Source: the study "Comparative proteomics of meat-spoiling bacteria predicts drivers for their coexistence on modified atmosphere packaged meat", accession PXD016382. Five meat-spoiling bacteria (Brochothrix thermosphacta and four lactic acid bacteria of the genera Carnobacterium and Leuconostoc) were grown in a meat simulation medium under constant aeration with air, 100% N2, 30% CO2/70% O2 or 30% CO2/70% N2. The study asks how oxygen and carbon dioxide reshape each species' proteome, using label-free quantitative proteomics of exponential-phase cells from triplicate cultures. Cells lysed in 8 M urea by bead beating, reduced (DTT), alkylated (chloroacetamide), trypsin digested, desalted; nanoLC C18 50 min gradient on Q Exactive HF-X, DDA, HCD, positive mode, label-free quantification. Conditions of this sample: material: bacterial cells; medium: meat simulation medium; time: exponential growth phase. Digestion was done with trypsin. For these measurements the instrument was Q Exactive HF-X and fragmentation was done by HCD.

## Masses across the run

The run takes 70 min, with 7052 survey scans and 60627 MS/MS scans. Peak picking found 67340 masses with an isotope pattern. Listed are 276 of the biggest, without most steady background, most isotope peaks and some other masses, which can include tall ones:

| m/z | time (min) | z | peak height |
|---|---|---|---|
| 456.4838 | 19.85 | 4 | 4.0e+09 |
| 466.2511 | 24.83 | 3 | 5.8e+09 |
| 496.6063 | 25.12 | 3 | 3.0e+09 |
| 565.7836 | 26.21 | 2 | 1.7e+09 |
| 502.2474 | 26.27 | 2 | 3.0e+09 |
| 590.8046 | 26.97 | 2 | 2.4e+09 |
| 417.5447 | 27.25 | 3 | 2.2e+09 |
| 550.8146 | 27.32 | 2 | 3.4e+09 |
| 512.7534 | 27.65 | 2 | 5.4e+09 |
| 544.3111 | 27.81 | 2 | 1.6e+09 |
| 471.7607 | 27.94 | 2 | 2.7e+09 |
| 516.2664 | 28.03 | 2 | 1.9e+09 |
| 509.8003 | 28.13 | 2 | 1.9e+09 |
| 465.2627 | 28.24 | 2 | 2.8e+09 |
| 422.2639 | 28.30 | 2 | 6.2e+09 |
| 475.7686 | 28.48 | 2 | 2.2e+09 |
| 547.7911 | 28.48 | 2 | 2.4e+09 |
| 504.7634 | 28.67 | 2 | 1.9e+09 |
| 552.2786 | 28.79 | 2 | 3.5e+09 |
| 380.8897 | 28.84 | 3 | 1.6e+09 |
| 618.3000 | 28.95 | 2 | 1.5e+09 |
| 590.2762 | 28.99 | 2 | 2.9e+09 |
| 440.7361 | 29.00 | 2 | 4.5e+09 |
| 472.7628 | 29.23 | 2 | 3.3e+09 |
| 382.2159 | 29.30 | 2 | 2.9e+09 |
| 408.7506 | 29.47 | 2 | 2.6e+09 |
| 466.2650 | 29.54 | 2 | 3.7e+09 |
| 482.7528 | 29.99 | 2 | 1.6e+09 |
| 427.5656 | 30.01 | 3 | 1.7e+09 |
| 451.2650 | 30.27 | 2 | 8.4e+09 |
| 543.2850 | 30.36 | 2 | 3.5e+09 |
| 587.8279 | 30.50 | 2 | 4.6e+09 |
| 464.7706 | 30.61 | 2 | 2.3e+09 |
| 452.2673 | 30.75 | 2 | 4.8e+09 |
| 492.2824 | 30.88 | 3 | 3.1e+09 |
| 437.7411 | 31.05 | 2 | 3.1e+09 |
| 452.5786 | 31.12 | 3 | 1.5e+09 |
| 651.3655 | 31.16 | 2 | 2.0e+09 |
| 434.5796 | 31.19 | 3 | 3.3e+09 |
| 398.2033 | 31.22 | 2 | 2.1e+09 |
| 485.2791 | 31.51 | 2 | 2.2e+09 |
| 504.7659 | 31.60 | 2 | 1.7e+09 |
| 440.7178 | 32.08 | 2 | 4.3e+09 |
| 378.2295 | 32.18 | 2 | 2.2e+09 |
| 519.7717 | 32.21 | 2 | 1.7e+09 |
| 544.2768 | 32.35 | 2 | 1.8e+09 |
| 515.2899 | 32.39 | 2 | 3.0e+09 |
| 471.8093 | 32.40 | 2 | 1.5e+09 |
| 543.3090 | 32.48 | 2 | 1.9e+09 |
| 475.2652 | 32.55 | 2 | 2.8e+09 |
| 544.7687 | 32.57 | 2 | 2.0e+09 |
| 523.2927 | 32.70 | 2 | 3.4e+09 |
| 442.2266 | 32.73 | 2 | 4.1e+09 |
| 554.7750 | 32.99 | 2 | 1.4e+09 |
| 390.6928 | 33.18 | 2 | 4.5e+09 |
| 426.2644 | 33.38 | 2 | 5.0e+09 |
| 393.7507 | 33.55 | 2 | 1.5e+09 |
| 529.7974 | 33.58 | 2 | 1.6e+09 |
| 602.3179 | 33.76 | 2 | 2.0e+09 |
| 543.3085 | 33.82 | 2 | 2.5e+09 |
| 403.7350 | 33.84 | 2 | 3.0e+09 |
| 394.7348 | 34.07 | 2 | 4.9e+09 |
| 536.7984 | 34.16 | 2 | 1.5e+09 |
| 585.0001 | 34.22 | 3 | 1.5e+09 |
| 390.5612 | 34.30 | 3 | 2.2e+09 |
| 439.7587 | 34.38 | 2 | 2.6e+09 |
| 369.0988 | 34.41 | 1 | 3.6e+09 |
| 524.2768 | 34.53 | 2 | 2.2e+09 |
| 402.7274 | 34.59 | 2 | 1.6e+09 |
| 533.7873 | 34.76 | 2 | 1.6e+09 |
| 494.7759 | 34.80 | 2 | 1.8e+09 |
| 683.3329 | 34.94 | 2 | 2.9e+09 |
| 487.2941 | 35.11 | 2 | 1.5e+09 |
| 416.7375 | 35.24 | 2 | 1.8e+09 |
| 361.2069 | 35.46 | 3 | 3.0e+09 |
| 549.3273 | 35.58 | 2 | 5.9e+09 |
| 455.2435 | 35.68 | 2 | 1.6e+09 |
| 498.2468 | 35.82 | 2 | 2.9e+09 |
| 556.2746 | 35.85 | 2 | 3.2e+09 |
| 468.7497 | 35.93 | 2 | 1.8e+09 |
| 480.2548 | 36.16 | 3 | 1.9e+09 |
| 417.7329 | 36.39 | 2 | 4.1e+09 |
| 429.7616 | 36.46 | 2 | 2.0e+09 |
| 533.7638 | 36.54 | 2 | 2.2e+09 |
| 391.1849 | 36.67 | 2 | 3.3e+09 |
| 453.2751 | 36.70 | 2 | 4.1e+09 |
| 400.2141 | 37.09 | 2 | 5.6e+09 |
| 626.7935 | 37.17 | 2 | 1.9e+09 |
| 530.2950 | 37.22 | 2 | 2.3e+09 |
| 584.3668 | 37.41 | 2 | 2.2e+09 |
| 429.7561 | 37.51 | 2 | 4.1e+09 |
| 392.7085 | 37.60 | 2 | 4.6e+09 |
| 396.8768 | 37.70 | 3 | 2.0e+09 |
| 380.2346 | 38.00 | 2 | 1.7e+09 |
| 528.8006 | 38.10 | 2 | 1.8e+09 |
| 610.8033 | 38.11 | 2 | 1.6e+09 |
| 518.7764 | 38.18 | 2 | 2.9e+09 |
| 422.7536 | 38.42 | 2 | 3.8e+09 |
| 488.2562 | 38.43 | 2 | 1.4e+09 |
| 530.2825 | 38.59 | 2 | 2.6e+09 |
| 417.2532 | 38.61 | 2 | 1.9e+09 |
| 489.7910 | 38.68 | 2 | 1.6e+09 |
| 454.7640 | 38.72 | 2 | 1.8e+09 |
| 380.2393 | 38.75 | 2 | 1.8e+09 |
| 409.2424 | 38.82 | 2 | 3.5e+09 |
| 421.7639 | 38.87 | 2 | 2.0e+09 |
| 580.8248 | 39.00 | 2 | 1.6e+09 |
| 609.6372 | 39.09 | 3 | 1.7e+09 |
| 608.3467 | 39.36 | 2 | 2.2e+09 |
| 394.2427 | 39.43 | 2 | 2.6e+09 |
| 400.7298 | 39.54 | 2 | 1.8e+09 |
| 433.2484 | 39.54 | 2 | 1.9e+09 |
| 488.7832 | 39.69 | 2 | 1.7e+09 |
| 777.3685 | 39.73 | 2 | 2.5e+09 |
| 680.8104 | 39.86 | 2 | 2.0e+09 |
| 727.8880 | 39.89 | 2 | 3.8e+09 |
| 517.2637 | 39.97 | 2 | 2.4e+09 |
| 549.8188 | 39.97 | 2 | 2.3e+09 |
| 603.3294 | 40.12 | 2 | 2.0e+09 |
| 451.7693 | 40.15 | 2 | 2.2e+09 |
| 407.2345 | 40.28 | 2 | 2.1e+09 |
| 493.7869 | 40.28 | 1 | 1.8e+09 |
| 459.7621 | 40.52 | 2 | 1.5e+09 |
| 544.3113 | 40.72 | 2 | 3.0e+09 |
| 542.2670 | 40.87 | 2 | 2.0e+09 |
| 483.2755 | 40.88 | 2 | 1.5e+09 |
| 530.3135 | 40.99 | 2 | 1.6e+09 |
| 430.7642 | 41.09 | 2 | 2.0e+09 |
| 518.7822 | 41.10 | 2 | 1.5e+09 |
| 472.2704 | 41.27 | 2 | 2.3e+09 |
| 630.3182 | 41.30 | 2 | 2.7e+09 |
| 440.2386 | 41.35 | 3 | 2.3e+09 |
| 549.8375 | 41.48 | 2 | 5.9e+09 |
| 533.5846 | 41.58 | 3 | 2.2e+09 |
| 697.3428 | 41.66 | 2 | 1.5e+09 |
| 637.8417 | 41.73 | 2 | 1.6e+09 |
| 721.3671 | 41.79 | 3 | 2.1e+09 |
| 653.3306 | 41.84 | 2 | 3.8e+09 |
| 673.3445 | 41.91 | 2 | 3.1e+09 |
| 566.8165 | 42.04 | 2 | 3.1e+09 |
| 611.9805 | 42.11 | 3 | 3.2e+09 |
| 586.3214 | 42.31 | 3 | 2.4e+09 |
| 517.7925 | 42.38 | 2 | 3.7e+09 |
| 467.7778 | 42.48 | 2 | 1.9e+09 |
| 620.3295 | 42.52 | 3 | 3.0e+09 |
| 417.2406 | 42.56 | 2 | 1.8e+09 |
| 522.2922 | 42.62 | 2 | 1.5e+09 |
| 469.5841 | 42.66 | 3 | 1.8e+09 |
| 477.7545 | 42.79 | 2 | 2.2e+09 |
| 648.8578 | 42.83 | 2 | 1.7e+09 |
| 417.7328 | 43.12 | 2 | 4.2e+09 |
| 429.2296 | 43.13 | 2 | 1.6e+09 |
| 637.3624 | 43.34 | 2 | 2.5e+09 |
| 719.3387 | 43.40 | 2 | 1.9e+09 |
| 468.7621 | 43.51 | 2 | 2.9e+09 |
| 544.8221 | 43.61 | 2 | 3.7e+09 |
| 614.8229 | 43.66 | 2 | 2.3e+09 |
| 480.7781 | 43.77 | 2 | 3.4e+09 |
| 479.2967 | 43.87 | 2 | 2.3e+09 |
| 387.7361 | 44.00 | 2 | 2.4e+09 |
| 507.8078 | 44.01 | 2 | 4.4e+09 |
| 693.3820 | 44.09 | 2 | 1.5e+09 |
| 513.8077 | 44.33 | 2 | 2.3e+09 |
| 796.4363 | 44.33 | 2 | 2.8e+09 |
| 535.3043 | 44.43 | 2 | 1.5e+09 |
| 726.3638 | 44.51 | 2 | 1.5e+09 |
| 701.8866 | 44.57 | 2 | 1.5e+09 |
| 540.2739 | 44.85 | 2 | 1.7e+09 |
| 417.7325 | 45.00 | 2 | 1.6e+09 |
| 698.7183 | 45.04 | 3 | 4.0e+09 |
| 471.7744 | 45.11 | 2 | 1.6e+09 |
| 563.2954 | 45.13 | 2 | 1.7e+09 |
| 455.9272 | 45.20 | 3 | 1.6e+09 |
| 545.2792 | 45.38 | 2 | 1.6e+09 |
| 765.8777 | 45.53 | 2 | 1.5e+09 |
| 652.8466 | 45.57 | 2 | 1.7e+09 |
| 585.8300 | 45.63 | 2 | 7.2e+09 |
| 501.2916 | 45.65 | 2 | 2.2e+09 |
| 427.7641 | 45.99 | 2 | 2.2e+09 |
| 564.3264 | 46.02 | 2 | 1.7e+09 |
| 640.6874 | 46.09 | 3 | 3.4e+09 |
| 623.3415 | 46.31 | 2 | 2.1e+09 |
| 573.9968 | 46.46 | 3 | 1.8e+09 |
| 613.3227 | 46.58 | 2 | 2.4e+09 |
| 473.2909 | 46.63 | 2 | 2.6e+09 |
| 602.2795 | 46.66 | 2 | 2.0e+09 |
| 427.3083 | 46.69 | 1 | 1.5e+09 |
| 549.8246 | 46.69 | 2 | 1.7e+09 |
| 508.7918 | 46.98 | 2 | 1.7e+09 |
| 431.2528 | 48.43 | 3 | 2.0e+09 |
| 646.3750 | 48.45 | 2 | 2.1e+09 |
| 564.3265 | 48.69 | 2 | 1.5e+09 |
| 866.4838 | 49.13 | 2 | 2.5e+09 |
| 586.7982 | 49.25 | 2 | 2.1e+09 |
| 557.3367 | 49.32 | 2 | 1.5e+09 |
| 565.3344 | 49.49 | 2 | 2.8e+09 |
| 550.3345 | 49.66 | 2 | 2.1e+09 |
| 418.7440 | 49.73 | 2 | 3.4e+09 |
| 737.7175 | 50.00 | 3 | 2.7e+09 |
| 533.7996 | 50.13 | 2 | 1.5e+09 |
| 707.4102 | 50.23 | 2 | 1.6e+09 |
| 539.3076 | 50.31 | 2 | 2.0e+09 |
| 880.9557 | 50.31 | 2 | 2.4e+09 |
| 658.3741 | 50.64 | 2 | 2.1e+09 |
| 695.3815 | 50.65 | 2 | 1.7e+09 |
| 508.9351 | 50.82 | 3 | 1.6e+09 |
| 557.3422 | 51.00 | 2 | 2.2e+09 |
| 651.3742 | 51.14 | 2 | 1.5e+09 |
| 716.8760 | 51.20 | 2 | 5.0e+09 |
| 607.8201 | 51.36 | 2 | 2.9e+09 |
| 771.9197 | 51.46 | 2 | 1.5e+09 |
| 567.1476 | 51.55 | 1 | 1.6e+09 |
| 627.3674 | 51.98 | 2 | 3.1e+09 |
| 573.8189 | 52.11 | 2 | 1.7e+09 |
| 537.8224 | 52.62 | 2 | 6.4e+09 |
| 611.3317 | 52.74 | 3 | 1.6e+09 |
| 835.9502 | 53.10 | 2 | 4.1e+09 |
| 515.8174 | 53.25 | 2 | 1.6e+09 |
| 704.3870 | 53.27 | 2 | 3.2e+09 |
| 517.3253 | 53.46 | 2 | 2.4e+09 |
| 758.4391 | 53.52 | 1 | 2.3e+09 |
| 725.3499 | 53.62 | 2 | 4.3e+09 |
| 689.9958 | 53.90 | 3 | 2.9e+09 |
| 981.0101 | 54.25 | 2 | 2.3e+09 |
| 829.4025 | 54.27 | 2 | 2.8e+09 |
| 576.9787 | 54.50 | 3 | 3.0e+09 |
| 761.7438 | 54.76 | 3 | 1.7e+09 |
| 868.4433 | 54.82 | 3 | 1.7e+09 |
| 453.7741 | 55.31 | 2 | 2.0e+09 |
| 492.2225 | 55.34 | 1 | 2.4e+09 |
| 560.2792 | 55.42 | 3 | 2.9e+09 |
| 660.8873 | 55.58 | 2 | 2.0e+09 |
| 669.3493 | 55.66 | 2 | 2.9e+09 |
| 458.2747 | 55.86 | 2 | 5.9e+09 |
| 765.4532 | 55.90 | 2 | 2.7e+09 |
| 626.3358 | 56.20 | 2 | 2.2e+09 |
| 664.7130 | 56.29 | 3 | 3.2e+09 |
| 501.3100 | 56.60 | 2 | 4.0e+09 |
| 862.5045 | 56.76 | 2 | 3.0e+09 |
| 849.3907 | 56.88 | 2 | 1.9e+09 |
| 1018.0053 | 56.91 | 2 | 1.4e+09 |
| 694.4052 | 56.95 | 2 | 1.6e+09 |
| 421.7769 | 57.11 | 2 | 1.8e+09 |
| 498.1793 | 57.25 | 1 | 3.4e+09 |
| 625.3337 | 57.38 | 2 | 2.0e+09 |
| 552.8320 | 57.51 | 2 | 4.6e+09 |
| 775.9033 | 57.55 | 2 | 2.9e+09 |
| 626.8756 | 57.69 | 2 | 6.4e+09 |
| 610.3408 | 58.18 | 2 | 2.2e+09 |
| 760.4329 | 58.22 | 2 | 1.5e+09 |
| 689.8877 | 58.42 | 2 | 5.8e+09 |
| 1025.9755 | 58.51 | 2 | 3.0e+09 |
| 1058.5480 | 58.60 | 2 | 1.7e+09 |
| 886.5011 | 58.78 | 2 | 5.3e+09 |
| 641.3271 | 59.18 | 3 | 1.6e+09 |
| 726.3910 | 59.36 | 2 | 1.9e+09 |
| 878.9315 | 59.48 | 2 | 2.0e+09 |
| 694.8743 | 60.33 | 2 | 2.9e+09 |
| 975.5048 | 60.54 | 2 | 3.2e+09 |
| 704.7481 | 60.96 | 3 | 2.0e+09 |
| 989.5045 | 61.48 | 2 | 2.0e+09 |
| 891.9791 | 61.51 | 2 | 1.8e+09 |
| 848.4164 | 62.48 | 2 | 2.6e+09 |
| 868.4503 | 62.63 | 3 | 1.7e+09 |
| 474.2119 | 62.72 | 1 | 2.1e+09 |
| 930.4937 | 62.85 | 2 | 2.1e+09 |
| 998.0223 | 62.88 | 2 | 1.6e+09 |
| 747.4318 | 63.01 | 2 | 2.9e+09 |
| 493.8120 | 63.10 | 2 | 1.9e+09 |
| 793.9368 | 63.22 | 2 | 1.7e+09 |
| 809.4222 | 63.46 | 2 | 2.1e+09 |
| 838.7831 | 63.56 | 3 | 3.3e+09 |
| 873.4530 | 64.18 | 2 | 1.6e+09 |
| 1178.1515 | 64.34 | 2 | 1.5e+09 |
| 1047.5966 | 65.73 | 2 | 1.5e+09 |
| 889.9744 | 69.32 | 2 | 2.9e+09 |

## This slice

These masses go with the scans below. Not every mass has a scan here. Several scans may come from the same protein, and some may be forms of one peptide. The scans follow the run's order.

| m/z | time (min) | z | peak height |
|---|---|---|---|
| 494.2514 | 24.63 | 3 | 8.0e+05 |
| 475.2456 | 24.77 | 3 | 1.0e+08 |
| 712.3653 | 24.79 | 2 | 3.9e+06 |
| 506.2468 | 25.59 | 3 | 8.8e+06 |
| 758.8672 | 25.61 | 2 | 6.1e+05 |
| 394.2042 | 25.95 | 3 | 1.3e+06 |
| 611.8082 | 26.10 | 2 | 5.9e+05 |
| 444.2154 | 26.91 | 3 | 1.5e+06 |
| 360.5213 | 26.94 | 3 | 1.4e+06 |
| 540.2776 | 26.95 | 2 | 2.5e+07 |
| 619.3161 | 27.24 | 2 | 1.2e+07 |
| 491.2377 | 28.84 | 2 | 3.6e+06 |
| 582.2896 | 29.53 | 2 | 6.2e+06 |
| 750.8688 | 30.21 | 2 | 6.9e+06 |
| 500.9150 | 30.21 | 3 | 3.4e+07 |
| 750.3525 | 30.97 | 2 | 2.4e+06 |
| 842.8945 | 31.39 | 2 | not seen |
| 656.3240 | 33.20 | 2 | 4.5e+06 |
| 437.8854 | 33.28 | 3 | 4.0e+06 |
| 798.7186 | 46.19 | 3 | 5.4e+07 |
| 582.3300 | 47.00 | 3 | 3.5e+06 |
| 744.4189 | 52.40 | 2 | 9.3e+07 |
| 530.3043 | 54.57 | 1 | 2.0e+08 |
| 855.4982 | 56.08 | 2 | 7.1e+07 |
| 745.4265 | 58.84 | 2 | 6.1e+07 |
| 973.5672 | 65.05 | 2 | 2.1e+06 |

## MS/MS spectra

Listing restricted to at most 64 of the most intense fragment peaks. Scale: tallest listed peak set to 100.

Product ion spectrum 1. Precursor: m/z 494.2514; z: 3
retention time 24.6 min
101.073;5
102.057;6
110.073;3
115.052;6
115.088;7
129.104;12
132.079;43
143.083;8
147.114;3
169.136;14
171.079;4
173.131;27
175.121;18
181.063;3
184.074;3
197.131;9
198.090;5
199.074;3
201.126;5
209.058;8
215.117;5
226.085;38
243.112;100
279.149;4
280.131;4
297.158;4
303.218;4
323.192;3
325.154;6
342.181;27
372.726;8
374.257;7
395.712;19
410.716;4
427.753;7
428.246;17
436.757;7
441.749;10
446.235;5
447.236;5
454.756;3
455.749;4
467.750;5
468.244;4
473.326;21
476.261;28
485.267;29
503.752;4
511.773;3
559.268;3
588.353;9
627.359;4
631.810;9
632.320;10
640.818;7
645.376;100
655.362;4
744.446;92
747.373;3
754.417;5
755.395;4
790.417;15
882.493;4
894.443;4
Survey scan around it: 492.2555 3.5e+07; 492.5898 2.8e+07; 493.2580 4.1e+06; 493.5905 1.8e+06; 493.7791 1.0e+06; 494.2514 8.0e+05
Sequence: TVEEKFDNAK(cam)DK
Confidence: very weak
Other contenders: TVEEKFD(cam)NAKDK - very weak; TVEEKFDNAKD(cam)K - very weak
The fragments leave the site open.
Peak assignments (top candidate): 147.11 y1, 747.37 y6, 894.44 y7, 511.77 y8²⁺, 640.82 y10²⁺, 201.13 b2, 129.10 y1-H2O, 631.81 y10-H2O²⁺, 173.13 a2, 102.06 imm. E

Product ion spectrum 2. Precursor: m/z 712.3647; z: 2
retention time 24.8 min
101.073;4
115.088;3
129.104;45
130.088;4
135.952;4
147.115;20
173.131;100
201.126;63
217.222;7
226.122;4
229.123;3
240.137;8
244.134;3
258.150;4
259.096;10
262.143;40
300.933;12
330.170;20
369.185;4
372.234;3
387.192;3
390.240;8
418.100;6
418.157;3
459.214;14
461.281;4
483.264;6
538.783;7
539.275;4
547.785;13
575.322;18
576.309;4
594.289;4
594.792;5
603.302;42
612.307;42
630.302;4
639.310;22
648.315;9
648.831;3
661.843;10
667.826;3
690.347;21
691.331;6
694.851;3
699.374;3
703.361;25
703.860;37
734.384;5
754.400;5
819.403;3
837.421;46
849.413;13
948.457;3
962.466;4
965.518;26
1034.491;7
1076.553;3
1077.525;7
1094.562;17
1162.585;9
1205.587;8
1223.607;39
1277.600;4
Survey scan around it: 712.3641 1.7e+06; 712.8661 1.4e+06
Sequence: TVEEKFDNAKDK
Confidence: very strong
Peak assignments: 147.12 y1, 262.14 y2, 390.24 y3, 461.28 y4, 575.32 y5, 690.35 y6, 837.42 y7, 965.52 y8, 483.26 y8²⁺, 1094.56 y9, 547.79 y9²⁺, 1223.61 y10, 612.31 y10²⁺, 661.84 y11²⁺, 201.13 b2, 330.17 b3, 459.21 b4, 734.38 b6, 849.41 b7, 1034.49 b9, 1162.59 b10, 639.31 b11²⁺, 129.10 y1-H2O, 130.09 y1-NH3, 244.13 y2-H2O, 372.23 y3-H2O, 819.40 y7-H2O, 1076.55 y9-H2O, 538.78 y9-H2O²⁺, 539.28 y9-NH3²⁺, 1205.59 y10-H2O, 603.30 y10-H2O²⁺, 630.30 b11-H2O²⁺, 173.13 a2, 703.36 p-H2O²⁺, 229.12 int VE, 240.14 int EK-H2O, 258.15 int EK, 259.10 int EE, 387.19 int EEK, 703.86 p-H2O²⁺ M+1

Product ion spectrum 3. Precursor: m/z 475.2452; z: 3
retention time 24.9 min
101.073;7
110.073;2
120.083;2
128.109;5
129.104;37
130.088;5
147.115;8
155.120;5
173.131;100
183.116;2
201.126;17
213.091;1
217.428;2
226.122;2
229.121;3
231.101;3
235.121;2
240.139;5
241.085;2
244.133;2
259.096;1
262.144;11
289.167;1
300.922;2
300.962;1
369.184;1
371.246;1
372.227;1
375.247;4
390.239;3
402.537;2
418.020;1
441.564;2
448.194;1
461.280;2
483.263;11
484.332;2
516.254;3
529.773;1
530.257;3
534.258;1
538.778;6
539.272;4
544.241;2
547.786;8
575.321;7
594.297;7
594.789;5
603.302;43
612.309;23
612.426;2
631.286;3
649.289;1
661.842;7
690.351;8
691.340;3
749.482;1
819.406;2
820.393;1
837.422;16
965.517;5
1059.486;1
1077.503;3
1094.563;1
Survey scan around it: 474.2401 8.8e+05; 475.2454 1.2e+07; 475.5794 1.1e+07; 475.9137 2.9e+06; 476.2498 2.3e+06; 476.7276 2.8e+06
Same neutral mass as scan 2, at another charge and at about the same time. Shared peaks include that scan's y6, y7, y8, y8²⁺, y9, y9²⁺, y10²⁺ and y11²⁺.
Sequence: TVEEKFDNAKDK
Confidence: very strong
Peak assignments: 147.12 y1, 262.14 y2, 390.24 y3, 461.28 y4, 575.32 y5, 690.35 y6, 837.42 y7, 965.52 y8, 483.26 y8²⁺, 1094.56 y9, 547.79 y9²⁺, 612.31 y10²⁺, 661.84 y11²⁺, 441.56 y11³⁺, 201.13 b2, 129.10 y1-H2O, 130.09 y1-NH3, 244.13 y2-H2O, 372.23 y3-H2O, 819.41 y7-H2O, 820.39 y7-NH3, 538.78 y9-H2O²⁺, 539.27 y9-NH3²⁺, 603.30 y10-H2O²⁺, 183.12 b2-H2O, 173.13 a2, 229.12 int VE, 231.10 int EE-CO, 241.09 int EE-H2O, 259.10 int EE, 120.08 imm. F

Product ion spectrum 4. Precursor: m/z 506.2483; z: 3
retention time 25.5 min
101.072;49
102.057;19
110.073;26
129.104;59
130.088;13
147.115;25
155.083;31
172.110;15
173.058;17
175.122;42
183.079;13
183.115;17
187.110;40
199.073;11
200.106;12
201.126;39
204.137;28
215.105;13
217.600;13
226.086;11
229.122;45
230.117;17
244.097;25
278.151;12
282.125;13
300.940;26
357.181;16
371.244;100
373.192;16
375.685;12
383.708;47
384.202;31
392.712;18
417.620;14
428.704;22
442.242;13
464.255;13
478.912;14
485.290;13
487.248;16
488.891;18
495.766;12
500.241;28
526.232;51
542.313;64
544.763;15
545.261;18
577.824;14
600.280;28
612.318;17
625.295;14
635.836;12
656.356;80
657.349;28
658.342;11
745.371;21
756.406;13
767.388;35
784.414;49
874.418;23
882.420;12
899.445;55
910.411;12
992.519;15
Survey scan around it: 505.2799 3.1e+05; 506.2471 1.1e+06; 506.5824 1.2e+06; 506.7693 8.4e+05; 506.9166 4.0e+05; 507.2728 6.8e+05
Sequence: QATQDVESGHM(ox)IGK
Confidence: very strong
Peak assignments: 147.12 y1, 204.14 y2, 464.26 y4, 658.34 y6, 745.37 y7, 373.19 y7²⁺, 874.42 y8, 487.25 y9²⁺, 544.76 y10²⁺, 200.11 b2, 129.10 y1-H2O, 130.09 y1-NH3, 187.11 y2-NH3, 428.70 y8-H2O²⁺, 600.28 y11-NH3²⁺, 183.08 b2-NH3, 526.23 b5-H2O, 625.30 b6-H2O, 101.07 a1, 172.11 a2, 500.24 p-H2O³⁺, 282.13 int SGH, 102.06 imm. E, 110.07 imm. H, 545.26 y10²⁺ M+1

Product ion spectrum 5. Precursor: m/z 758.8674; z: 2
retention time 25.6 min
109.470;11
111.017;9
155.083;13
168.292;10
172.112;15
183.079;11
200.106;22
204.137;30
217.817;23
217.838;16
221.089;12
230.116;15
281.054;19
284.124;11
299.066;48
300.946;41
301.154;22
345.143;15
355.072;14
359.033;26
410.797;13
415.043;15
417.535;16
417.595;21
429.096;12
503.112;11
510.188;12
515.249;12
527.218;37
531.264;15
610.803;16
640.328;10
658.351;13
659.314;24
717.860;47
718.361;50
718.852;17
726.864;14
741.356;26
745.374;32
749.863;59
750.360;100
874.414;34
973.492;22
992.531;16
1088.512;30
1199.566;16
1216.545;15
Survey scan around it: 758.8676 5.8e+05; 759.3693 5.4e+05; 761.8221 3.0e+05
Same neutral mass as scan 4, at another charge and at about the same time. Shared peaks include scan 4's b2, y2, y6, y7 and y8.
Sequence: QATQDVESGHM(ox)IGK
Confidence: very strong
Peak assignments: 204.14 y2, 658.35 y6, 745.37 y7, 874.41 y8, 973.49 y9, 1088.51 y10, 659.31 y12²⁺, 200.11 b2, 301.15 b3, 1199.57 y11-NH3, 183.08 b2-NH3, 284.12 b3-NH3, 527.22 b5-NH3, 172.11 a2, 726.86 p-CH4SO²⁺, 749.86 p-H2O²⁺, 750.36 p-NH3²⁺, 345.14 int TQD

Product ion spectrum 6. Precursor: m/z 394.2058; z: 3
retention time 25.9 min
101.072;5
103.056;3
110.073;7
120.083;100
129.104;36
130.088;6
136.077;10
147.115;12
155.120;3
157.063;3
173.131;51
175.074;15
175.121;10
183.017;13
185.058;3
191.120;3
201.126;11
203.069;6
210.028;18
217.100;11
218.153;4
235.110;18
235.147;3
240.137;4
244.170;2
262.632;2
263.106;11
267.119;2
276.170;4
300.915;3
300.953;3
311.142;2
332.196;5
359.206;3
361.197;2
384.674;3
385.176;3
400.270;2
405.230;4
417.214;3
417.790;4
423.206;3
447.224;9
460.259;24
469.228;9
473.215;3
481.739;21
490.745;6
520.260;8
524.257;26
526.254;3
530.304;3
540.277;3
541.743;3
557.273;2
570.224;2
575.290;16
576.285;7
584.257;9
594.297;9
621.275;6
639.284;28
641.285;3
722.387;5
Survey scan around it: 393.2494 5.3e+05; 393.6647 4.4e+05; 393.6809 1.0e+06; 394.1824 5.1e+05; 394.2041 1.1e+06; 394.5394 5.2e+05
Against scan 3, this peptide measures about 243.12 Da lighter. Shared peaks include scan 3's b2 and y1. Shifted by that mass, divided by the ion's charge: that scan's y5 to 332.20 (y3 here), y6 to 447.22 (y4 here), y7 to 594.30 (y5 here), y8 to 722.39 (y6 here), y10²⁺ to 490.75 (y8²⁺ here).
Sequence: TVEEKFDNAK
Confidence: very strong
Peak assignments: 147.12 y1, 218.15 y2, 332.20 y3, 447.22 y4, 594.30 y5, 722.39 y6, 490.75 y8²⁺, 540.28 y9²⁺, 201.13 b2, 129.10 y1-H2O, 130.09 y1-NH3, 576.29 y5-H2O, 417.21 y7-H2O²⁺, 481.74 y8-H2O²⁺, 173.13 a2, 235.11 int FD-CO, 263.11 int FD, 120.08 imm. F

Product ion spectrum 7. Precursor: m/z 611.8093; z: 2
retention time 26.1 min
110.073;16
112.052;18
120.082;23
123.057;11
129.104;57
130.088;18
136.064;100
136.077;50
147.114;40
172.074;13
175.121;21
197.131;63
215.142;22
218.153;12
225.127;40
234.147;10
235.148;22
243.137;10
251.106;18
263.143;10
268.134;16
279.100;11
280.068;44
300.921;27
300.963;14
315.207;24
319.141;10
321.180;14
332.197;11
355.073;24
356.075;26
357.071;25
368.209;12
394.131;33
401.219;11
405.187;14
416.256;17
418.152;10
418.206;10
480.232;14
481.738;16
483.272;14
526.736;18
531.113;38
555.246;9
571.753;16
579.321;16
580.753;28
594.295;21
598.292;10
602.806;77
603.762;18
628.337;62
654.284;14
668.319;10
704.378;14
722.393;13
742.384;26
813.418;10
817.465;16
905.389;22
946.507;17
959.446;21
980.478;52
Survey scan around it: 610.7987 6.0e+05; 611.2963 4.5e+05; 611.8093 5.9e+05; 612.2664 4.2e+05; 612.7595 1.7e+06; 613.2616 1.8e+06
Against scan 6, this peptide measures about 42.01 Da heavier. Shared peaks include that scan's y1, y2, y3, y5 and y6. Moved by the same mass: that scan's b2 to 243.14.
Sequence: (ac)-TVEEKFDNAK
Confidence: very strong
Peak assignments: 147.11 y1, 218.15 y2, 332.20 y3, 594.30 y5, 722.39 y6, 980.48 y8, 243.14 b2, 129.10 y1-H2O, 130.09 y1-NH3, 704.38 y6-H2O, 481.74 y8-H2O²⁺, 225.13 b2-H2O, 215.14 a2, 602.81 p-H2O²⁺, 120.08 imm. F

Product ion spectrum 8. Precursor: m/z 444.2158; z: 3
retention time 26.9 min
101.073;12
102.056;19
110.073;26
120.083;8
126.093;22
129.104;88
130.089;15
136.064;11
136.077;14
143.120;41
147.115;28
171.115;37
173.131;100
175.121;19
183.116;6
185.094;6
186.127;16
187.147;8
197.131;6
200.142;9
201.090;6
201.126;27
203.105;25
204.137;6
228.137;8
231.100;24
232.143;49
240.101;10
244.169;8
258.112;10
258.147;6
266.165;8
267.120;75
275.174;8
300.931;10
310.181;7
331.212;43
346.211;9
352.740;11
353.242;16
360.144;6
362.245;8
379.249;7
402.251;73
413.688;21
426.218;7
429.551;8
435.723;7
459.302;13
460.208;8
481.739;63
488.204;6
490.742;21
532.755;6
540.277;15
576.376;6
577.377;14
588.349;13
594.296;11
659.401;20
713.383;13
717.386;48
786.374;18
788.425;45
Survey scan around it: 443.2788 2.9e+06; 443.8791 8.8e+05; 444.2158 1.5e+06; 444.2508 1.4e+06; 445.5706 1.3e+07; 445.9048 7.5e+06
Sequence: M(ox)TVEEKFDNAK at M+3
Confidence: weak
Peak assignments: 147.12 y1, 594.30 y5, 426.22 y7²⁺, 490.74 y8²⁺, 540.28 y9²⁺, 129.10 y1-H2O, 130.09 y1-NH3, 200.14 y2-H2O, 201.13 y2-NH3, 481.74 y8-H2O²⁺, 185.09 b2-CH4SO, 102.06 imm. E, 120.08 imm. F

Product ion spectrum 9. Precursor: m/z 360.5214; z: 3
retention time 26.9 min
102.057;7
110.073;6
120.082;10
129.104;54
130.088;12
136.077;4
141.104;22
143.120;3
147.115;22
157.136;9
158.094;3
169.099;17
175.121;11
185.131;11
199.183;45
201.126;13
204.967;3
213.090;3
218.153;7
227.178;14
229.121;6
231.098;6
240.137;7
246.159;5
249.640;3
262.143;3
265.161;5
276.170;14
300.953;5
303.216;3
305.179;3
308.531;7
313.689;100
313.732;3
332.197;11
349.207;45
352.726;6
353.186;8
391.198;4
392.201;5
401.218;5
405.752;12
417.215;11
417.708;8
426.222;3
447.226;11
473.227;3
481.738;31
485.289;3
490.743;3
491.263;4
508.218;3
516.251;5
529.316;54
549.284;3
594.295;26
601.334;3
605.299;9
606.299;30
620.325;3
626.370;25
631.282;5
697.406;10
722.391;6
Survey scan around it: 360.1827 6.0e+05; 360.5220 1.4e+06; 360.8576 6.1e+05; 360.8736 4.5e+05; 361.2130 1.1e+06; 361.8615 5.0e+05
Relative to scan 6, the neutral mass is about 101.05 Da lighter. Recurring here: scan 6's y1, y2, y3, y4, y5, y6 and y8²⁺.
Sequence: VEEKFDNAK
Confidence: very strong
Peak assignments: 147.12 y1, 218.15 y2, 332.20 y3, 447.23 y4, 594.30 y5, 722.39 y6, 426.22 y7²⁺, 490.74 y8²⁺, 229.12 b2, 129.10 y1-H2O, 130.09 y1-NH3, 353.19 y6-NH3²⁺, 417.22 y7-H2O²⁺, 417.71 y7-NH3²⁺, 481.74 y8-H2O²⁺, 201.13 a2, 102.06 imm. E, 120.08 imm. F

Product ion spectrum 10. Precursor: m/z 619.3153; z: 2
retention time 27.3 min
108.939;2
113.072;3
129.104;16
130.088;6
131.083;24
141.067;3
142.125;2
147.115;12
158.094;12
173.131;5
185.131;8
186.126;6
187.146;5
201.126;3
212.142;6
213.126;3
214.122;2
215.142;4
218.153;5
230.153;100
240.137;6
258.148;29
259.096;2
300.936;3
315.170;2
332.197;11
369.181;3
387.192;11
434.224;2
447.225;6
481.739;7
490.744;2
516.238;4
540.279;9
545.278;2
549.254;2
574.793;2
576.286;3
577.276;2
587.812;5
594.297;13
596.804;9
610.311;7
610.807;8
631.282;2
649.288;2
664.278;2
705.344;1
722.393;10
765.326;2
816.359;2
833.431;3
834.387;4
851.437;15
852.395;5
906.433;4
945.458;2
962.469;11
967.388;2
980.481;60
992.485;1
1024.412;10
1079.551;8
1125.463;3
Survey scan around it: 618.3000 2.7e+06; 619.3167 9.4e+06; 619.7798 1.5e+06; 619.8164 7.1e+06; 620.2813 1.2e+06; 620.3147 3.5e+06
Compared with scan 6, this peptide measures about 57.02 Da heavier. Recurring here: that scan's y1, y2, y3, y4, y5, y6, y8²⁺ and y9²⁺. Shifted by that mass: that scan's b2 to 258.15.
Sequence: (cam)-TVEEKFDNAK
Confidence: strong
Peak assignments: 147.12 y1, 218.15 y2, 332.20 y3, 447.23 y4, 594.30 y5, 722.39 y6, 851.44 y7, 980.48 y8, 490.74 y8²⁺, 1079.55 y9, 540.28 y9²⁺, 258.15 b2, 387.19 b3, 516.24 b4, 906.43 b7, 129.10 y1-H2O, 130.09 y1-NH3, 201.13 y2-NH3, 315.17 y3-NH3, 576.29 y5-H2O, 833.43 y7-H2O, 962.47 y8-H2O, 481.74 y8-H2O²⁺, 240.14 b2-H2O, 369.18 b3-H2O, 131.08 a1, 230.15 a2, 610.31 p-H2O²⁺, 610.81 p-NH3²⁺, 259.10 int EE

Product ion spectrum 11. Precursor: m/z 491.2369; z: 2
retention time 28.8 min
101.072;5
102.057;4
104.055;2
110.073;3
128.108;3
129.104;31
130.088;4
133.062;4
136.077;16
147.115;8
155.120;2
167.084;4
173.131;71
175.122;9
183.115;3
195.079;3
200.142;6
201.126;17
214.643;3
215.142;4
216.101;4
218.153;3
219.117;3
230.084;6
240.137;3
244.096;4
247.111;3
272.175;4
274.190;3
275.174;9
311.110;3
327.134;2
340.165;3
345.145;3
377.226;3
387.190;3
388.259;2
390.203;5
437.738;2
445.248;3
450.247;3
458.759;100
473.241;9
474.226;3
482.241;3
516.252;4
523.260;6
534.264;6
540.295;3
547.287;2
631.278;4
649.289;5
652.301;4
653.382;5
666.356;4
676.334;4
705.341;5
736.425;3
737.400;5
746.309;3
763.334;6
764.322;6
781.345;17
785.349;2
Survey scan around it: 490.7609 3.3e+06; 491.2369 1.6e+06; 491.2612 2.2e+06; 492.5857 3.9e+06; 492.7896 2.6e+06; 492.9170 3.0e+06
Against scan 6, this peptide measures about 199.14 Da lighter. The peaks in common include that scan's b2. Moved by the same mass: that scan's y3 to 133.06 (y1 here), y6 to 523.26 (y4 here).
Sequence: TVEEKFDN
Confidence: very strong
Peak assignments: 133.06 y1, 523.26 y4, 652.30 y5, 781.35 y6, 201.13 b2, 763.33 y6-H2O, 764.32 y6-NH3, 183.12 b2-H2O, 173.13 a2, 387.19 int EEK, 534.26 int EEKF, 102.06 imm. E

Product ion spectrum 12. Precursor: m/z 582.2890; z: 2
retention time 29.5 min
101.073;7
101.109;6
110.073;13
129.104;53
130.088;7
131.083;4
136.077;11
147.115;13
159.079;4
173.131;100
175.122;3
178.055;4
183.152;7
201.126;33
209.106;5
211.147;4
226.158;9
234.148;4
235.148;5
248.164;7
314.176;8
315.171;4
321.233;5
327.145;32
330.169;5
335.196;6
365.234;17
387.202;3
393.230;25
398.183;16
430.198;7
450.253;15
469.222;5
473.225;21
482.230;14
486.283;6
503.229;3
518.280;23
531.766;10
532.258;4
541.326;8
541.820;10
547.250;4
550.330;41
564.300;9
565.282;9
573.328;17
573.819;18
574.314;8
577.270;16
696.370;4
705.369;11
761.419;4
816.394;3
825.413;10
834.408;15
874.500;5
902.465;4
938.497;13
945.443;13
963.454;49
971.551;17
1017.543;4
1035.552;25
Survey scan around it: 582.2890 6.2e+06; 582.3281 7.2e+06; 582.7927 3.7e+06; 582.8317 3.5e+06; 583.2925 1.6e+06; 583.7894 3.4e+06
Against scan 6, this peptide measures about 17.03 Da lighter. The peaks in common include that scan's b2 and y1. Moved by the same mass, divided by the ion's charge: that scan's y3 to 315.17, y4 to 430.20, y5 to 577.27, y6 to 705.37, y8²⁺ to 482.23.
Sequence: TVEEKFDN(-nh3)AK
Confidence: moderate
Peak assignments: 147.12 y1, 315.17 y3, 430.20 y4, 577.27 y5, 705.37 y6, 834.41 y7, 963.45 y8, 482.23 y8²⁺, 531.77 y9²⁺, 201.13 b2, 330.17 b3, 129.10 y1-H2O, 130.09 y1-NH3, 816.39 y7-H2O, 945.44 y8-H2O, 473.23 y8-H2O²⁺, 173.13 a2, 101.11 imm. K

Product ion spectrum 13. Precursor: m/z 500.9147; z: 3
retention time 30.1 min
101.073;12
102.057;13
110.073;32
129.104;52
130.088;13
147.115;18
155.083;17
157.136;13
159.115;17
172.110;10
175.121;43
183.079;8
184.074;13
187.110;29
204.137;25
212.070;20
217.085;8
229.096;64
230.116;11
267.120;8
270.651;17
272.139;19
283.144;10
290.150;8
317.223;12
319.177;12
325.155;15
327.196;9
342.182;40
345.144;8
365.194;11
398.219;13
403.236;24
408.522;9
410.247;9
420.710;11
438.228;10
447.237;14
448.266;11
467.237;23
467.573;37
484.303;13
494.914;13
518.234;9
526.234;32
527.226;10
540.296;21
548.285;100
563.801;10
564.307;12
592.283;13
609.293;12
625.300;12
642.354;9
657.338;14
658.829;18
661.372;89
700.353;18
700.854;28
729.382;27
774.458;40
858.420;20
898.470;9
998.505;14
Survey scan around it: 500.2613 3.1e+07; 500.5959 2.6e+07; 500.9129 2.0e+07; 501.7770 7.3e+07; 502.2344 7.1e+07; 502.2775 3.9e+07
Against scan 5, the neutral mass is about 16.00 Da lighter. Shared peaks include that scan's y2. Shifted by that mass: that scan's y6 to 642.35, y7 to 729.38, y8 to 858.42.
Sequence: QATQDVESGHMIGK
Confidence: strong
Peak assignments: 147.12 y1, 204.14 y2, 317.22 y3, 159.12 y3²⁺, 448.27 y4, 642.35 y6, 729.38 y7, 365.19 y7²⁺, 858.42 y8, 129.10 y1-H2O, 130.09 y1-NH3, 187.11 y2-NH3, 420.71 y8-H2O²⁺, 592.28 y11-NH3²⁺, 183.08 b2-NH3, 283.14 b3-H2O, 526.23 b5-H2O, 625.30 b6-H2O, 518.23 b10-H2O²⁺, 101.07 a1, 172.11 a2, 494.91 p-H2O³⁺, 345.14 int TQD, 102.06 imm. E, 110.07 imm. H

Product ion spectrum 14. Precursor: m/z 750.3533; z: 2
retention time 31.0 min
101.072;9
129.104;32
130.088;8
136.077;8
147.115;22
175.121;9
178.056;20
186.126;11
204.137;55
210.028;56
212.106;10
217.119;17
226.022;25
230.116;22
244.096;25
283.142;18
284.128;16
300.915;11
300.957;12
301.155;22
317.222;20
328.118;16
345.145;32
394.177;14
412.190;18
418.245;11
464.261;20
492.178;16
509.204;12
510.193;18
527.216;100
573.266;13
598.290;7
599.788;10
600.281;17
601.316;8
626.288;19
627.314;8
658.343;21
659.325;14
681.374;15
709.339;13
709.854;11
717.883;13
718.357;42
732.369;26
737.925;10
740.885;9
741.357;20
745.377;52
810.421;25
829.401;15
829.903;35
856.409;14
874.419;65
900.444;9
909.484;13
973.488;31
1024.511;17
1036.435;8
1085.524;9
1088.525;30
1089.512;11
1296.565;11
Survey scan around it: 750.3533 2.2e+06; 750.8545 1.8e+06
Compared with scan 5, the neutral mass is about 17.03 Da lighter. Shared peaks include that scan's y2, y6, y7, y8, y9, y10 and y12²⁺. Moved by the same mass: that scan's b3 to 284.13.
Sequence: (pyro)-QATQDVESGHM(ox)IGK
Confidence: very strong
Peak assignments: 147.12 y1, 204.14 y2, 317.22 y3, 464.26 y4, 601.32 y5, 658.34 y6, 745.38 y7, 874.42 y8, 973.49 y9, 1088.53 y10, 659.33 y12²⁺, 284.13 b3, 412.19 b4, 527.22 b5, 626.29 b6, 1036.44 b10, 1296.57 b12, 129.10 y1-H2O, 130.09 y1-NH3, 186.13 y2-H2O, 681.37 y7-CH4SO, 810.42 y8-CH4SO, 856.41 y8-H2O, 909.48 y9-CH4SO, 599.79 y11-H2O²⁺, 600.28 y11-NH3²⁺, 627.31 y12-CH4SO²⁺, 394.18 b4-H2O, 509.20 b5-H2O, 510.19 b5-NH3, 598.29 a6, 718.36 p-CH4SO²⁺, 741.36 p-H2O²⁺, 212.11 int TQ-H2O, 230.12 int TQ, 244.10 int QD, 283.14 int ATQ-H2O, 301.16 int ATQ, 345.15 int TQD, 101.07 imm. Q

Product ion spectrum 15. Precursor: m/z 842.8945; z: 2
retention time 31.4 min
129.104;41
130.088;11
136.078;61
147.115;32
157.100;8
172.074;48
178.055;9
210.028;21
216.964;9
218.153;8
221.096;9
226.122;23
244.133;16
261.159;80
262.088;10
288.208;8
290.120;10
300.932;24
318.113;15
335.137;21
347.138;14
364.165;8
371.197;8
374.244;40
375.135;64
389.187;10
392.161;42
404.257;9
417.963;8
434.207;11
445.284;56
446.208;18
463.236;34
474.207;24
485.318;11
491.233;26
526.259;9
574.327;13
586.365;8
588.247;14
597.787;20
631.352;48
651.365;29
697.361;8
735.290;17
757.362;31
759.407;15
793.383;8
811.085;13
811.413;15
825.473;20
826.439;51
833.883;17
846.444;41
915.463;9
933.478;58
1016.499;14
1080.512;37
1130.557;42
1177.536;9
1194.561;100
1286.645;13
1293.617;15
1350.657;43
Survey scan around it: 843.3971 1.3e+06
Sequence: GNYGVNM(ox)SSQGEALNK
Confidence: very strong
Peak assignments: 147.12 y1, 261.16 y2, 374.24 y3, 445.28 y4, 574.33 y5, 631.35 y6, 759.41 y7, 846.44 y8, 933.48 y9, 1080.51 y10, 1194.56 y11, 597.79 y11²⁺, 1293.62 y12, 1350.66 y13, 757.36 y14²⁺, 172.07 b2, 335.14 b3, 392.16 b4, 491.23 b5, 129.10 y1-H2O, 130.09 y1-NH3, 244.13 y2-NH3, 915.46 y9-H2O, 1130.56 y11-CH4SO, 1177.54 y11-NH3, 1286.65 y13-CH4SO, 318.11 b3-NH3, 375.14 b4-NH3, 474.21 b5-NH3, 588.25 b6-NH3, 735.29 b7-NH3, 364.17 a4, 463.24 a5, 833.88 p-H2O²⁺, 157.10 int GV, 221.10 int YG, 262.09 int NM(ox), 371.20 int GEAL, 434.21 int NYGV, 136.08 imm. Y

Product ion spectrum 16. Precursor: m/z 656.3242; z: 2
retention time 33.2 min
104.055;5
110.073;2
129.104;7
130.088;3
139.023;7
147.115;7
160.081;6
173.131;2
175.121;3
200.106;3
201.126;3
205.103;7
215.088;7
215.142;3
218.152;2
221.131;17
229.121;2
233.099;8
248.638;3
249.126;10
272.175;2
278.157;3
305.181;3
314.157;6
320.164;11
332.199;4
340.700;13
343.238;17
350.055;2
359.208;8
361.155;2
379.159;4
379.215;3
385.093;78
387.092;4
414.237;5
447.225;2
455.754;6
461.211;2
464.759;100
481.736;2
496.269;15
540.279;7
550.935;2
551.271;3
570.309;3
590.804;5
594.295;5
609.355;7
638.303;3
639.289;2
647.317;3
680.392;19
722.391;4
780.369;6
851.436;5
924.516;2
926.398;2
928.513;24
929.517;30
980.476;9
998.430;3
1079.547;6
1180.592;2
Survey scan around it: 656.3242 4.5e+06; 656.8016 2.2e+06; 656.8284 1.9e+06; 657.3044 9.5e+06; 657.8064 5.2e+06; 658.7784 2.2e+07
Compared with scan 6, this peptide measures about 131.04 Da heavier. Shared peaks include scan 6's y1, y2, y3, y4, y5, y6 and y9²⁺.
Sequence: MTVEEKFDNAK
Confidence: very strong
Peak assignments: 147.12 y1, 218.15 y2, 332.20 y3, 447.23 y4, 594.30 y5, 722.39 y6, 851.44 y7, 980.48 y8, 1079.55 y9, 540.28 y9²⁺, 1180.59 y10, 590.80 y10²⁺, 233.10 b2, 461.21 b4, 129.10 y1-H2O, 130.09 y1-NH3, 201.13 y2-NH3, 481.74 y8-H2O²⁺, 215.09 b2-H2O, 314.16 b3-H2O, 205.10 a2, 647.32 p-H2O²⁺, 104.06 imm. M

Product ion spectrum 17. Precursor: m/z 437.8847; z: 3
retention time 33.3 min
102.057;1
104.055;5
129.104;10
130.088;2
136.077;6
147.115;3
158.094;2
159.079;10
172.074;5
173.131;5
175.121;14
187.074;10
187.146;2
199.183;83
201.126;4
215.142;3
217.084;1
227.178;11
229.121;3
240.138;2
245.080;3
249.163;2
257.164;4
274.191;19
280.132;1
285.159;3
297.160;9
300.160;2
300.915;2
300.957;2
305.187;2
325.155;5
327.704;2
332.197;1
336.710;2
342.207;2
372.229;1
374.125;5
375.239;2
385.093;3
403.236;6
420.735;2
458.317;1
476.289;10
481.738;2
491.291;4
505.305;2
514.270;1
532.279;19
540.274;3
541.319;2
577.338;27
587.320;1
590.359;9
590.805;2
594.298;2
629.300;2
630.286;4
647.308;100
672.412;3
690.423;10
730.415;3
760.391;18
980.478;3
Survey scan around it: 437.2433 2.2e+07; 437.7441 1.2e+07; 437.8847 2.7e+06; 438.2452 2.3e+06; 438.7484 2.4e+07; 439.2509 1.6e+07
The same neutral mass as scan 16, in a different charge state and at about the same time. Shared peaks include that scan's y1, y3, y5, y8, y9²⁺ and y10²⁺.
Sequence: MTVEEKFDNAK
Confidence: strong
Peak assignments: 147.12 y1, 332.20 y3, 594.30 y5, 980.48 y8, 540.27 y9²⁺, 590.81 y10²⁺, 129.10 y1-H2O, 130.09 y1-NH3, 201.13 y2-NH3, 481.74 y8-H2O²⁺, 102.06 imm. E, 104.06 imm. M
Likely interfering peptide: LIDEEVR, 2+, precursor 437.24. Ions: 175.12 y1, 227.18 b2, 274.19 y2, 342.21 b3, 403.24 y3, 532.28 y4, 647.31 y5, 760.39 y6

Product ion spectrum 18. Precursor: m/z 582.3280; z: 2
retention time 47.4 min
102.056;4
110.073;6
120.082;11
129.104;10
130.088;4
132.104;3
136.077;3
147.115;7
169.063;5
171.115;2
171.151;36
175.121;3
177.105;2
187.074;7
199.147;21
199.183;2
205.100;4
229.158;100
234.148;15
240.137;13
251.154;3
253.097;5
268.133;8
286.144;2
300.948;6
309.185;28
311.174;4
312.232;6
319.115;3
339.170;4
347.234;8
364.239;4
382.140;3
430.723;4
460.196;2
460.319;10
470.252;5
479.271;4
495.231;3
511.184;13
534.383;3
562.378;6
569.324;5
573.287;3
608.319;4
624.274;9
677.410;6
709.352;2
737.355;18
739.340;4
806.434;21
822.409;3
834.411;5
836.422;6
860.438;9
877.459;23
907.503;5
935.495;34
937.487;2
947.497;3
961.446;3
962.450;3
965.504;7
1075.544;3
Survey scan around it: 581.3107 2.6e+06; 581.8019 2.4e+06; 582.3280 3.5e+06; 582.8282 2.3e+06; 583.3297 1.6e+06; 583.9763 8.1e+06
Sequence: VVILHDEEPL
Confidence: very strong
Peak assignments: 132.10 y1, 229.16 y2, 739.34 y6, 965.50 y8, 199.15 b2, 312.23 b3, 562.38 b5, 677.41 b6, 935.50 b8, 834.41 y7-H2O, 947.50 y8-H2O, 171.15 a2, 534.38 a5, 907.50 a8, 251.15 int LH, 253.10 int HD, 364.24 int ILH, 382.14 int HDE, 511.18 int HDEE, 102.06 imm. E, 110.07 imm. H

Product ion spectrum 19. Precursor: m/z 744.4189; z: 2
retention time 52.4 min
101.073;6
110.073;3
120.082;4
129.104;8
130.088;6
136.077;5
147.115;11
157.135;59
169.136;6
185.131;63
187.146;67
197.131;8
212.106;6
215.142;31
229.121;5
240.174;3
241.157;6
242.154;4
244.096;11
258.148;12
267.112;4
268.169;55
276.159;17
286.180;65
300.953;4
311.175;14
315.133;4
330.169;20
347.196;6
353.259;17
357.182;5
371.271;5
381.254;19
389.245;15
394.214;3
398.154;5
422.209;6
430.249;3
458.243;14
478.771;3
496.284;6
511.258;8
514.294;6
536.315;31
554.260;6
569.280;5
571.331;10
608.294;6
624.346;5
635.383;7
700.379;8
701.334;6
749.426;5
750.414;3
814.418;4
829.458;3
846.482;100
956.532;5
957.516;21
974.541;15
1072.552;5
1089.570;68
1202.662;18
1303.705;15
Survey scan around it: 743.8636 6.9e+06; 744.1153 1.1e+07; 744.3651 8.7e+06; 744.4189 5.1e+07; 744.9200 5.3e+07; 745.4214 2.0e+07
Sequence: ALTIDQPNVFIEK
Confidence: very strong
Peak assignments: 147.12 y1, 276.16 y2, 389.25 y3, 536.32 y4, 635.38 y5, 749.43 y6, 846.48 y7, 974.54 y8, 1089.57 y9, 1202.66 y10, 1303.71 y11, 185.13 b2, 286.18 b3, 514.29 b5, 129.10 y1-H2O, 130.09 y1-NH3, 258.15 y2-H2O, 829.46 y7-NH3, 956.53 y8-H2O, 957.52 y8-NH3, 478.77 y8-H2O²⁺, 1072.55 y9-NH3, 700.38 y12-NH3²⁺, 268.17 b3-H2O, 381.25 b4-H2O, 496.28 b5-H2O, 624.35 b6-H2O, 157.14 a2, 187.15 int LT-CO, 197.13 int LT-H2O, 212.11 int PN, 215.14 int LT, 229.12 int ID, 244.10 int DQ, 311.18 int PNV, 330.17 int TID, 357.18 int IDQ, 458.24 int PNVF, 571.33 int PNVFI, 101.07 imm. Q, 120.08 imm. F

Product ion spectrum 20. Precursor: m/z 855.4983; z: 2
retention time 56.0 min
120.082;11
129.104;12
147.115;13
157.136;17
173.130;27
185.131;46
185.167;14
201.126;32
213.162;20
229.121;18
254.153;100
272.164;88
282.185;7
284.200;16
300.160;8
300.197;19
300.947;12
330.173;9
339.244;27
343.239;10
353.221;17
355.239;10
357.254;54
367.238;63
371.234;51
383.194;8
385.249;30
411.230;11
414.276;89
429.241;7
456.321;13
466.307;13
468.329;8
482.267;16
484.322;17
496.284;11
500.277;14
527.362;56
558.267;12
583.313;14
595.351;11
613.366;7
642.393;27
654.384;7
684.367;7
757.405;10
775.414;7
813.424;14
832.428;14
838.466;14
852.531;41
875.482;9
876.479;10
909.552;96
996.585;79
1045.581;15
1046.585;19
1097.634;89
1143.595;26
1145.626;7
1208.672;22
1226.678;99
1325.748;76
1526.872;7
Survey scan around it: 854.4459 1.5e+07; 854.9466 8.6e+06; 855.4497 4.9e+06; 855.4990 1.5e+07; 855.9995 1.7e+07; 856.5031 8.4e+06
Sequence: IASIVETSGPIDIGPLK
Confidence: very strong
Peak assignments: 147.12 y1, 357.25 y3, 414.28 y4, 527.36 y5, 642.39 y6, 852.53 y8, 909.55 y9, 996.59 y10, 1097.63 y11, 1226.68 y12, 1325.75 y13, 185.13 b2, 272.16 b3, 385.25 b4, 484.32 b5, 613.37 b6, 129.10 y1-H2O, 339.24 y3-H2O, 1208.67 y12-H2O, 254.15 b3-H2O, 367.24 b4-H2O, 466.31 b5-H2O, 595.35 b6-H2O, 157.14 a2, 456.32 a5, 173.13 int SI-CO, 185.17 int IV-CO, 201.13 int SI, 213.16 int IV, 229.12 int VE, 282.19 int SIV-H2O, 300.20 int SIV, 371.23 int ASIV, 429.24 int SIVE, 496.28 int PIDIG

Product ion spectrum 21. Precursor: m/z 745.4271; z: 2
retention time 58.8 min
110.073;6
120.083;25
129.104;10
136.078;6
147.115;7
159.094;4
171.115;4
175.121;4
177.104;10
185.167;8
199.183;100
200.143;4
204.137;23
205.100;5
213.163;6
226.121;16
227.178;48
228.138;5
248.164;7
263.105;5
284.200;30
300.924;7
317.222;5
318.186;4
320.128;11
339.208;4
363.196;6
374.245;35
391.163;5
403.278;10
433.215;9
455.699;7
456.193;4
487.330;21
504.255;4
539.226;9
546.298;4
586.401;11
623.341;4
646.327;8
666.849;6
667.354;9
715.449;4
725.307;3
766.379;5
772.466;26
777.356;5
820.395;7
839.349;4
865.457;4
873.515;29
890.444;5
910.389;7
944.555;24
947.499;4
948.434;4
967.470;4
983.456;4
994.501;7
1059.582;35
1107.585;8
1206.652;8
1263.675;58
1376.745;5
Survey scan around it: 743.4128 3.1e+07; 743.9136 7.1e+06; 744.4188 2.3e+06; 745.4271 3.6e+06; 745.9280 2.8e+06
Sequence: ILGFDATGEVIGLGK
Confidence: very strong
Peak assignments: 147.12 y1, 204.14 y2, 317.22 y3, 374.25 y4, 487.33 y5, 586.40 y6, 715.45 y7, 772.47 y8, 873.52 y9, 944.56 y10, 1059.58 y11, 1206.65 y12, 1263.68 y13, 227.18 b2, 284.20 b3, 546.30 b5, 129.10 y1-H2O, 623.34 y13-H2O²⁺, 199.18 a2, 171.12 int LG, 177.10 int GF-CO, 185.17 int VI-CO, 205.10 int GF, 213.16 int VI, 228.14 int GLG, 263.11 int FD, 318.19 int LGF, 320.13 int GFD, 433.22 int LGFD, 120.08 imm. F

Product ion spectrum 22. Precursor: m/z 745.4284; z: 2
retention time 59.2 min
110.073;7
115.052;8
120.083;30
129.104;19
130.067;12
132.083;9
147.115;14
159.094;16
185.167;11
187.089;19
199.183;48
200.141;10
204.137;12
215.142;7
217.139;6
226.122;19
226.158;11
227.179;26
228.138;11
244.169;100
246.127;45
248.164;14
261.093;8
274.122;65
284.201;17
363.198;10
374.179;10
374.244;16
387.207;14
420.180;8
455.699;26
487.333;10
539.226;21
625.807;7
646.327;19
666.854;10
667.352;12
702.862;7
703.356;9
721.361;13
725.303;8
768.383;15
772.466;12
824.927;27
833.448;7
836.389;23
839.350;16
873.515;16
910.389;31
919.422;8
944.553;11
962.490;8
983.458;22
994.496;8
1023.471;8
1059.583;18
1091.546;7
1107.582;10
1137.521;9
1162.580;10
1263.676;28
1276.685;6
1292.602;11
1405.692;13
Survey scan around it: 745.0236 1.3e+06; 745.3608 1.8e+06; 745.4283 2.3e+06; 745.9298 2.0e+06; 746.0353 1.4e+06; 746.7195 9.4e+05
Same precursor as scan 21 and at about the same time. Recurring here: scan 21's y2, y4, y5, y8, y9, y10, y11 and y13.
Sequence: ILGFDATGEVIGLGK
Confidence: very strong
Peak assignments: 147.12 y1, 204.14 y2, 374.24 y4, 487.33 y5, 772.47 y8, 873.52 y9, 944.55 y10, 1059.58 y11, 1263.68 y13, 227.18 b2, 284.20 b3, 129.10 y1-H2O, 199.18 a2, 228.14 int GLG, 120.08 imm. F

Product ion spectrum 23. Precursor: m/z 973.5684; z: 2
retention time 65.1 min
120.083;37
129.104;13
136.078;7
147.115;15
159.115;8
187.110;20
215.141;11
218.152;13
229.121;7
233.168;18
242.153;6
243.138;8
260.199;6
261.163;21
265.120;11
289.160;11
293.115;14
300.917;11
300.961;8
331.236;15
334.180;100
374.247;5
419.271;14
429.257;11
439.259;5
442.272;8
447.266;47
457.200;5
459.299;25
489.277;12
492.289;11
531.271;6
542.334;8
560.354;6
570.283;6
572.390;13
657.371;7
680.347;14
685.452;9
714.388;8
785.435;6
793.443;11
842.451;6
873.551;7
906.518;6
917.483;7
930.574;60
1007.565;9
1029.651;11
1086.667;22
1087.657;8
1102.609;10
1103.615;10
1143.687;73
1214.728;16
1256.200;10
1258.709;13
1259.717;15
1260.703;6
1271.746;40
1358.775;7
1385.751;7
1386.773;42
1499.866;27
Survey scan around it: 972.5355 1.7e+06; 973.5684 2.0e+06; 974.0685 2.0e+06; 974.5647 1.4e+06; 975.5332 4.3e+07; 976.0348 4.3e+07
Sequence: SVFILN(deam)GAGGVGSTLIQLAK
Confidence: very strong
Peak assignments: 147.12 y1, 218.15 y2, 331.24 y3, 459.30 y4, 572.39 y5, 873.55 y8, 930.57 y9, 1029.65 y10, 1086.67 y11, 1143.69 y12, 1214.73 y13, 1271.75 y14, 1386.77 y15, 1499.87 y16, 187.11 b2, 334.18 b3, 447.27 b4, 560.35 b5, 917.48 b10, 129.10 y1-H2O, 442.27 y4-NH3, 429.26 b4-H2O, 542.33 b5-H2O, 657.37 b6-H2O, 714.39 b7-H2O, 785.44 b8-H2O, 842.45 b9-H2O, 159.12 a2, 419.27 a4, 215.14 int TL, 229.12 int LN(deam), 233.17 int FI-CO, 242.15 int IQ, 261.16 int FI, 374.25 int FIL, 489.28 int FILN(deam), 120.08 imm. F

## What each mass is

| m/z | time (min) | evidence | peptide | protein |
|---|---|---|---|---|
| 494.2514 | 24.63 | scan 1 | TVEEKFDNAK(cam)DK (only a guess) | CsbD family protein (A0AB35G0F8), if the peptide is right |
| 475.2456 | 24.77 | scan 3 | TVEEKFDNAKDK | CsbD family protein (A0AB35G0F8) |
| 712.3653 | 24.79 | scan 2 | TVEEKFDNAKDK | CsbD family protein (A0AB35G0F8) |
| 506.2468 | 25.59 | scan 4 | QATQDVESGHM(ox)IGK | Zinc-type alcohol dehydrogenase-like protein (A0AB35FZQ7) |
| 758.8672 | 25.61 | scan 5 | QATQDVESGHM(ox)IGK | Zinc-type alcohol dehydrogenase-like protein (A0AB35FZQ7) |
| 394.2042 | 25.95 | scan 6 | TVEEKFDNAK | CsbD family protein (A0AB35G0F8) |
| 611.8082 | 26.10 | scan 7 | (ac)-TVEEKFDNAK | CsbD family protein (A0AB35G0F8) |
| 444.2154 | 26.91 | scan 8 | M(ox)TVEEKFDNAK at M+3 (uncertain) | CsbD family protein (A0AB35G0F8), if the peptide is right |
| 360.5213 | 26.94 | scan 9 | VEEKFDNAK | CsbD family protein (A0AB35G0F8) |
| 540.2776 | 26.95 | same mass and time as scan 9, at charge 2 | VEEKFDNAK | CsbD family protein (A0AB35G0F8) |
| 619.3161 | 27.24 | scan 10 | (cam)-TVEEKFDNAK | CsbD family protein (A0AB35G0F8) |
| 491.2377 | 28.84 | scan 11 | TVEEKFDN | CsbD family protein (A0AB35G0F8) |
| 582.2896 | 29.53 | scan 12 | TVEEKFDN(-nh3)AK (uncertain) | CsbD family protein (A0AB35G0F8), if the peptide is right |
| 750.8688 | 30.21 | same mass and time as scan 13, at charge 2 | QATQDVESGHMIGK | Zinc-type alcohol dehydrogenase-like protein (A0AB35FZQ7) |
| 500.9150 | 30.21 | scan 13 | QATQDVESGHMIGK | Zinc-type alcohol dehydrogenase-like protein (A0AB35FZQ7) |
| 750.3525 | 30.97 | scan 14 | (pyro)-QATQDVESGHM(ox)IGK | Zinc-type alcohol dehydrogenase-like protein (A0AB35FZQ7) |
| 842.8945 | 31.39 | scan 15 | GNYGVNM(ox)SSQGEALNK | Zinc-type alcohol dehydrogenase-like protein (A0AB35FZQ7) |
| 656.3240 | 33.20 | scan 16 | MTVEEKFDNAK | CsbD family protein (A0AB35G0F8) |
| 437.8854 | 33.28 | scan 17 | MTVEEKFDNAK | CsbD family protein (A0AB35G0F8) |
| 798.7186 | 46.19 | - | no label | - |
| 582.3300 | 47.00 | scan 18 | VVILHDEEPL | Zinc-type alcohol dehydrogenase-like protein (A0AB35FZQ7) |
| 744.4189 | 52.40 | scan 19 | ALTIDQPNVFIEK | Zinc-type alcohol dehydrogenase-like protein (A0AB35FZQ7) |
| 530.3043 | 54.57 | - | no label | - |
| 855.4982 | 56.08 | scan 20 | IASIVETSGPIDIGPLK | Zinc-type alcohol dehydrogenase-like protein (A0AB35FZQ7) |
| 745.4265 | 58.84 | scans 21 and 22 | ILGFDATGEVIGLGK | Zinc-type alcohol dehydrogenase-like protein (A0AB35FZQ7) |
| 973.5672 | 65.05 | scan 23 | SVFILN(deam)GAGGVGSTLIQLAK | Zinc-type alcohol dehydrogenase-like protein (A0AB35FZQ7) |

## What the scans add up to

- Scans 2, 3, 6, 7, 9, 10, 11, 16 and 17: 5 peptides of CsbD family protein (KII88_07710, A0AB35G0F8). These scans cover residues 1-13 of its 75 residues. Scans 1, 8 and 12 may belong here too.
- Scans 4, 5, 13, 14, 15, 18, 19, 20, 21, 22 and 23: 7 peptides of Zinc-type alcohol dehydrogenase-like protein (KII88_06370, A0AB35FZQ7). These scans cover residues 26-38, 78-92, 168-187, 259-275, 290-305 and 333-356 of its 356 residues.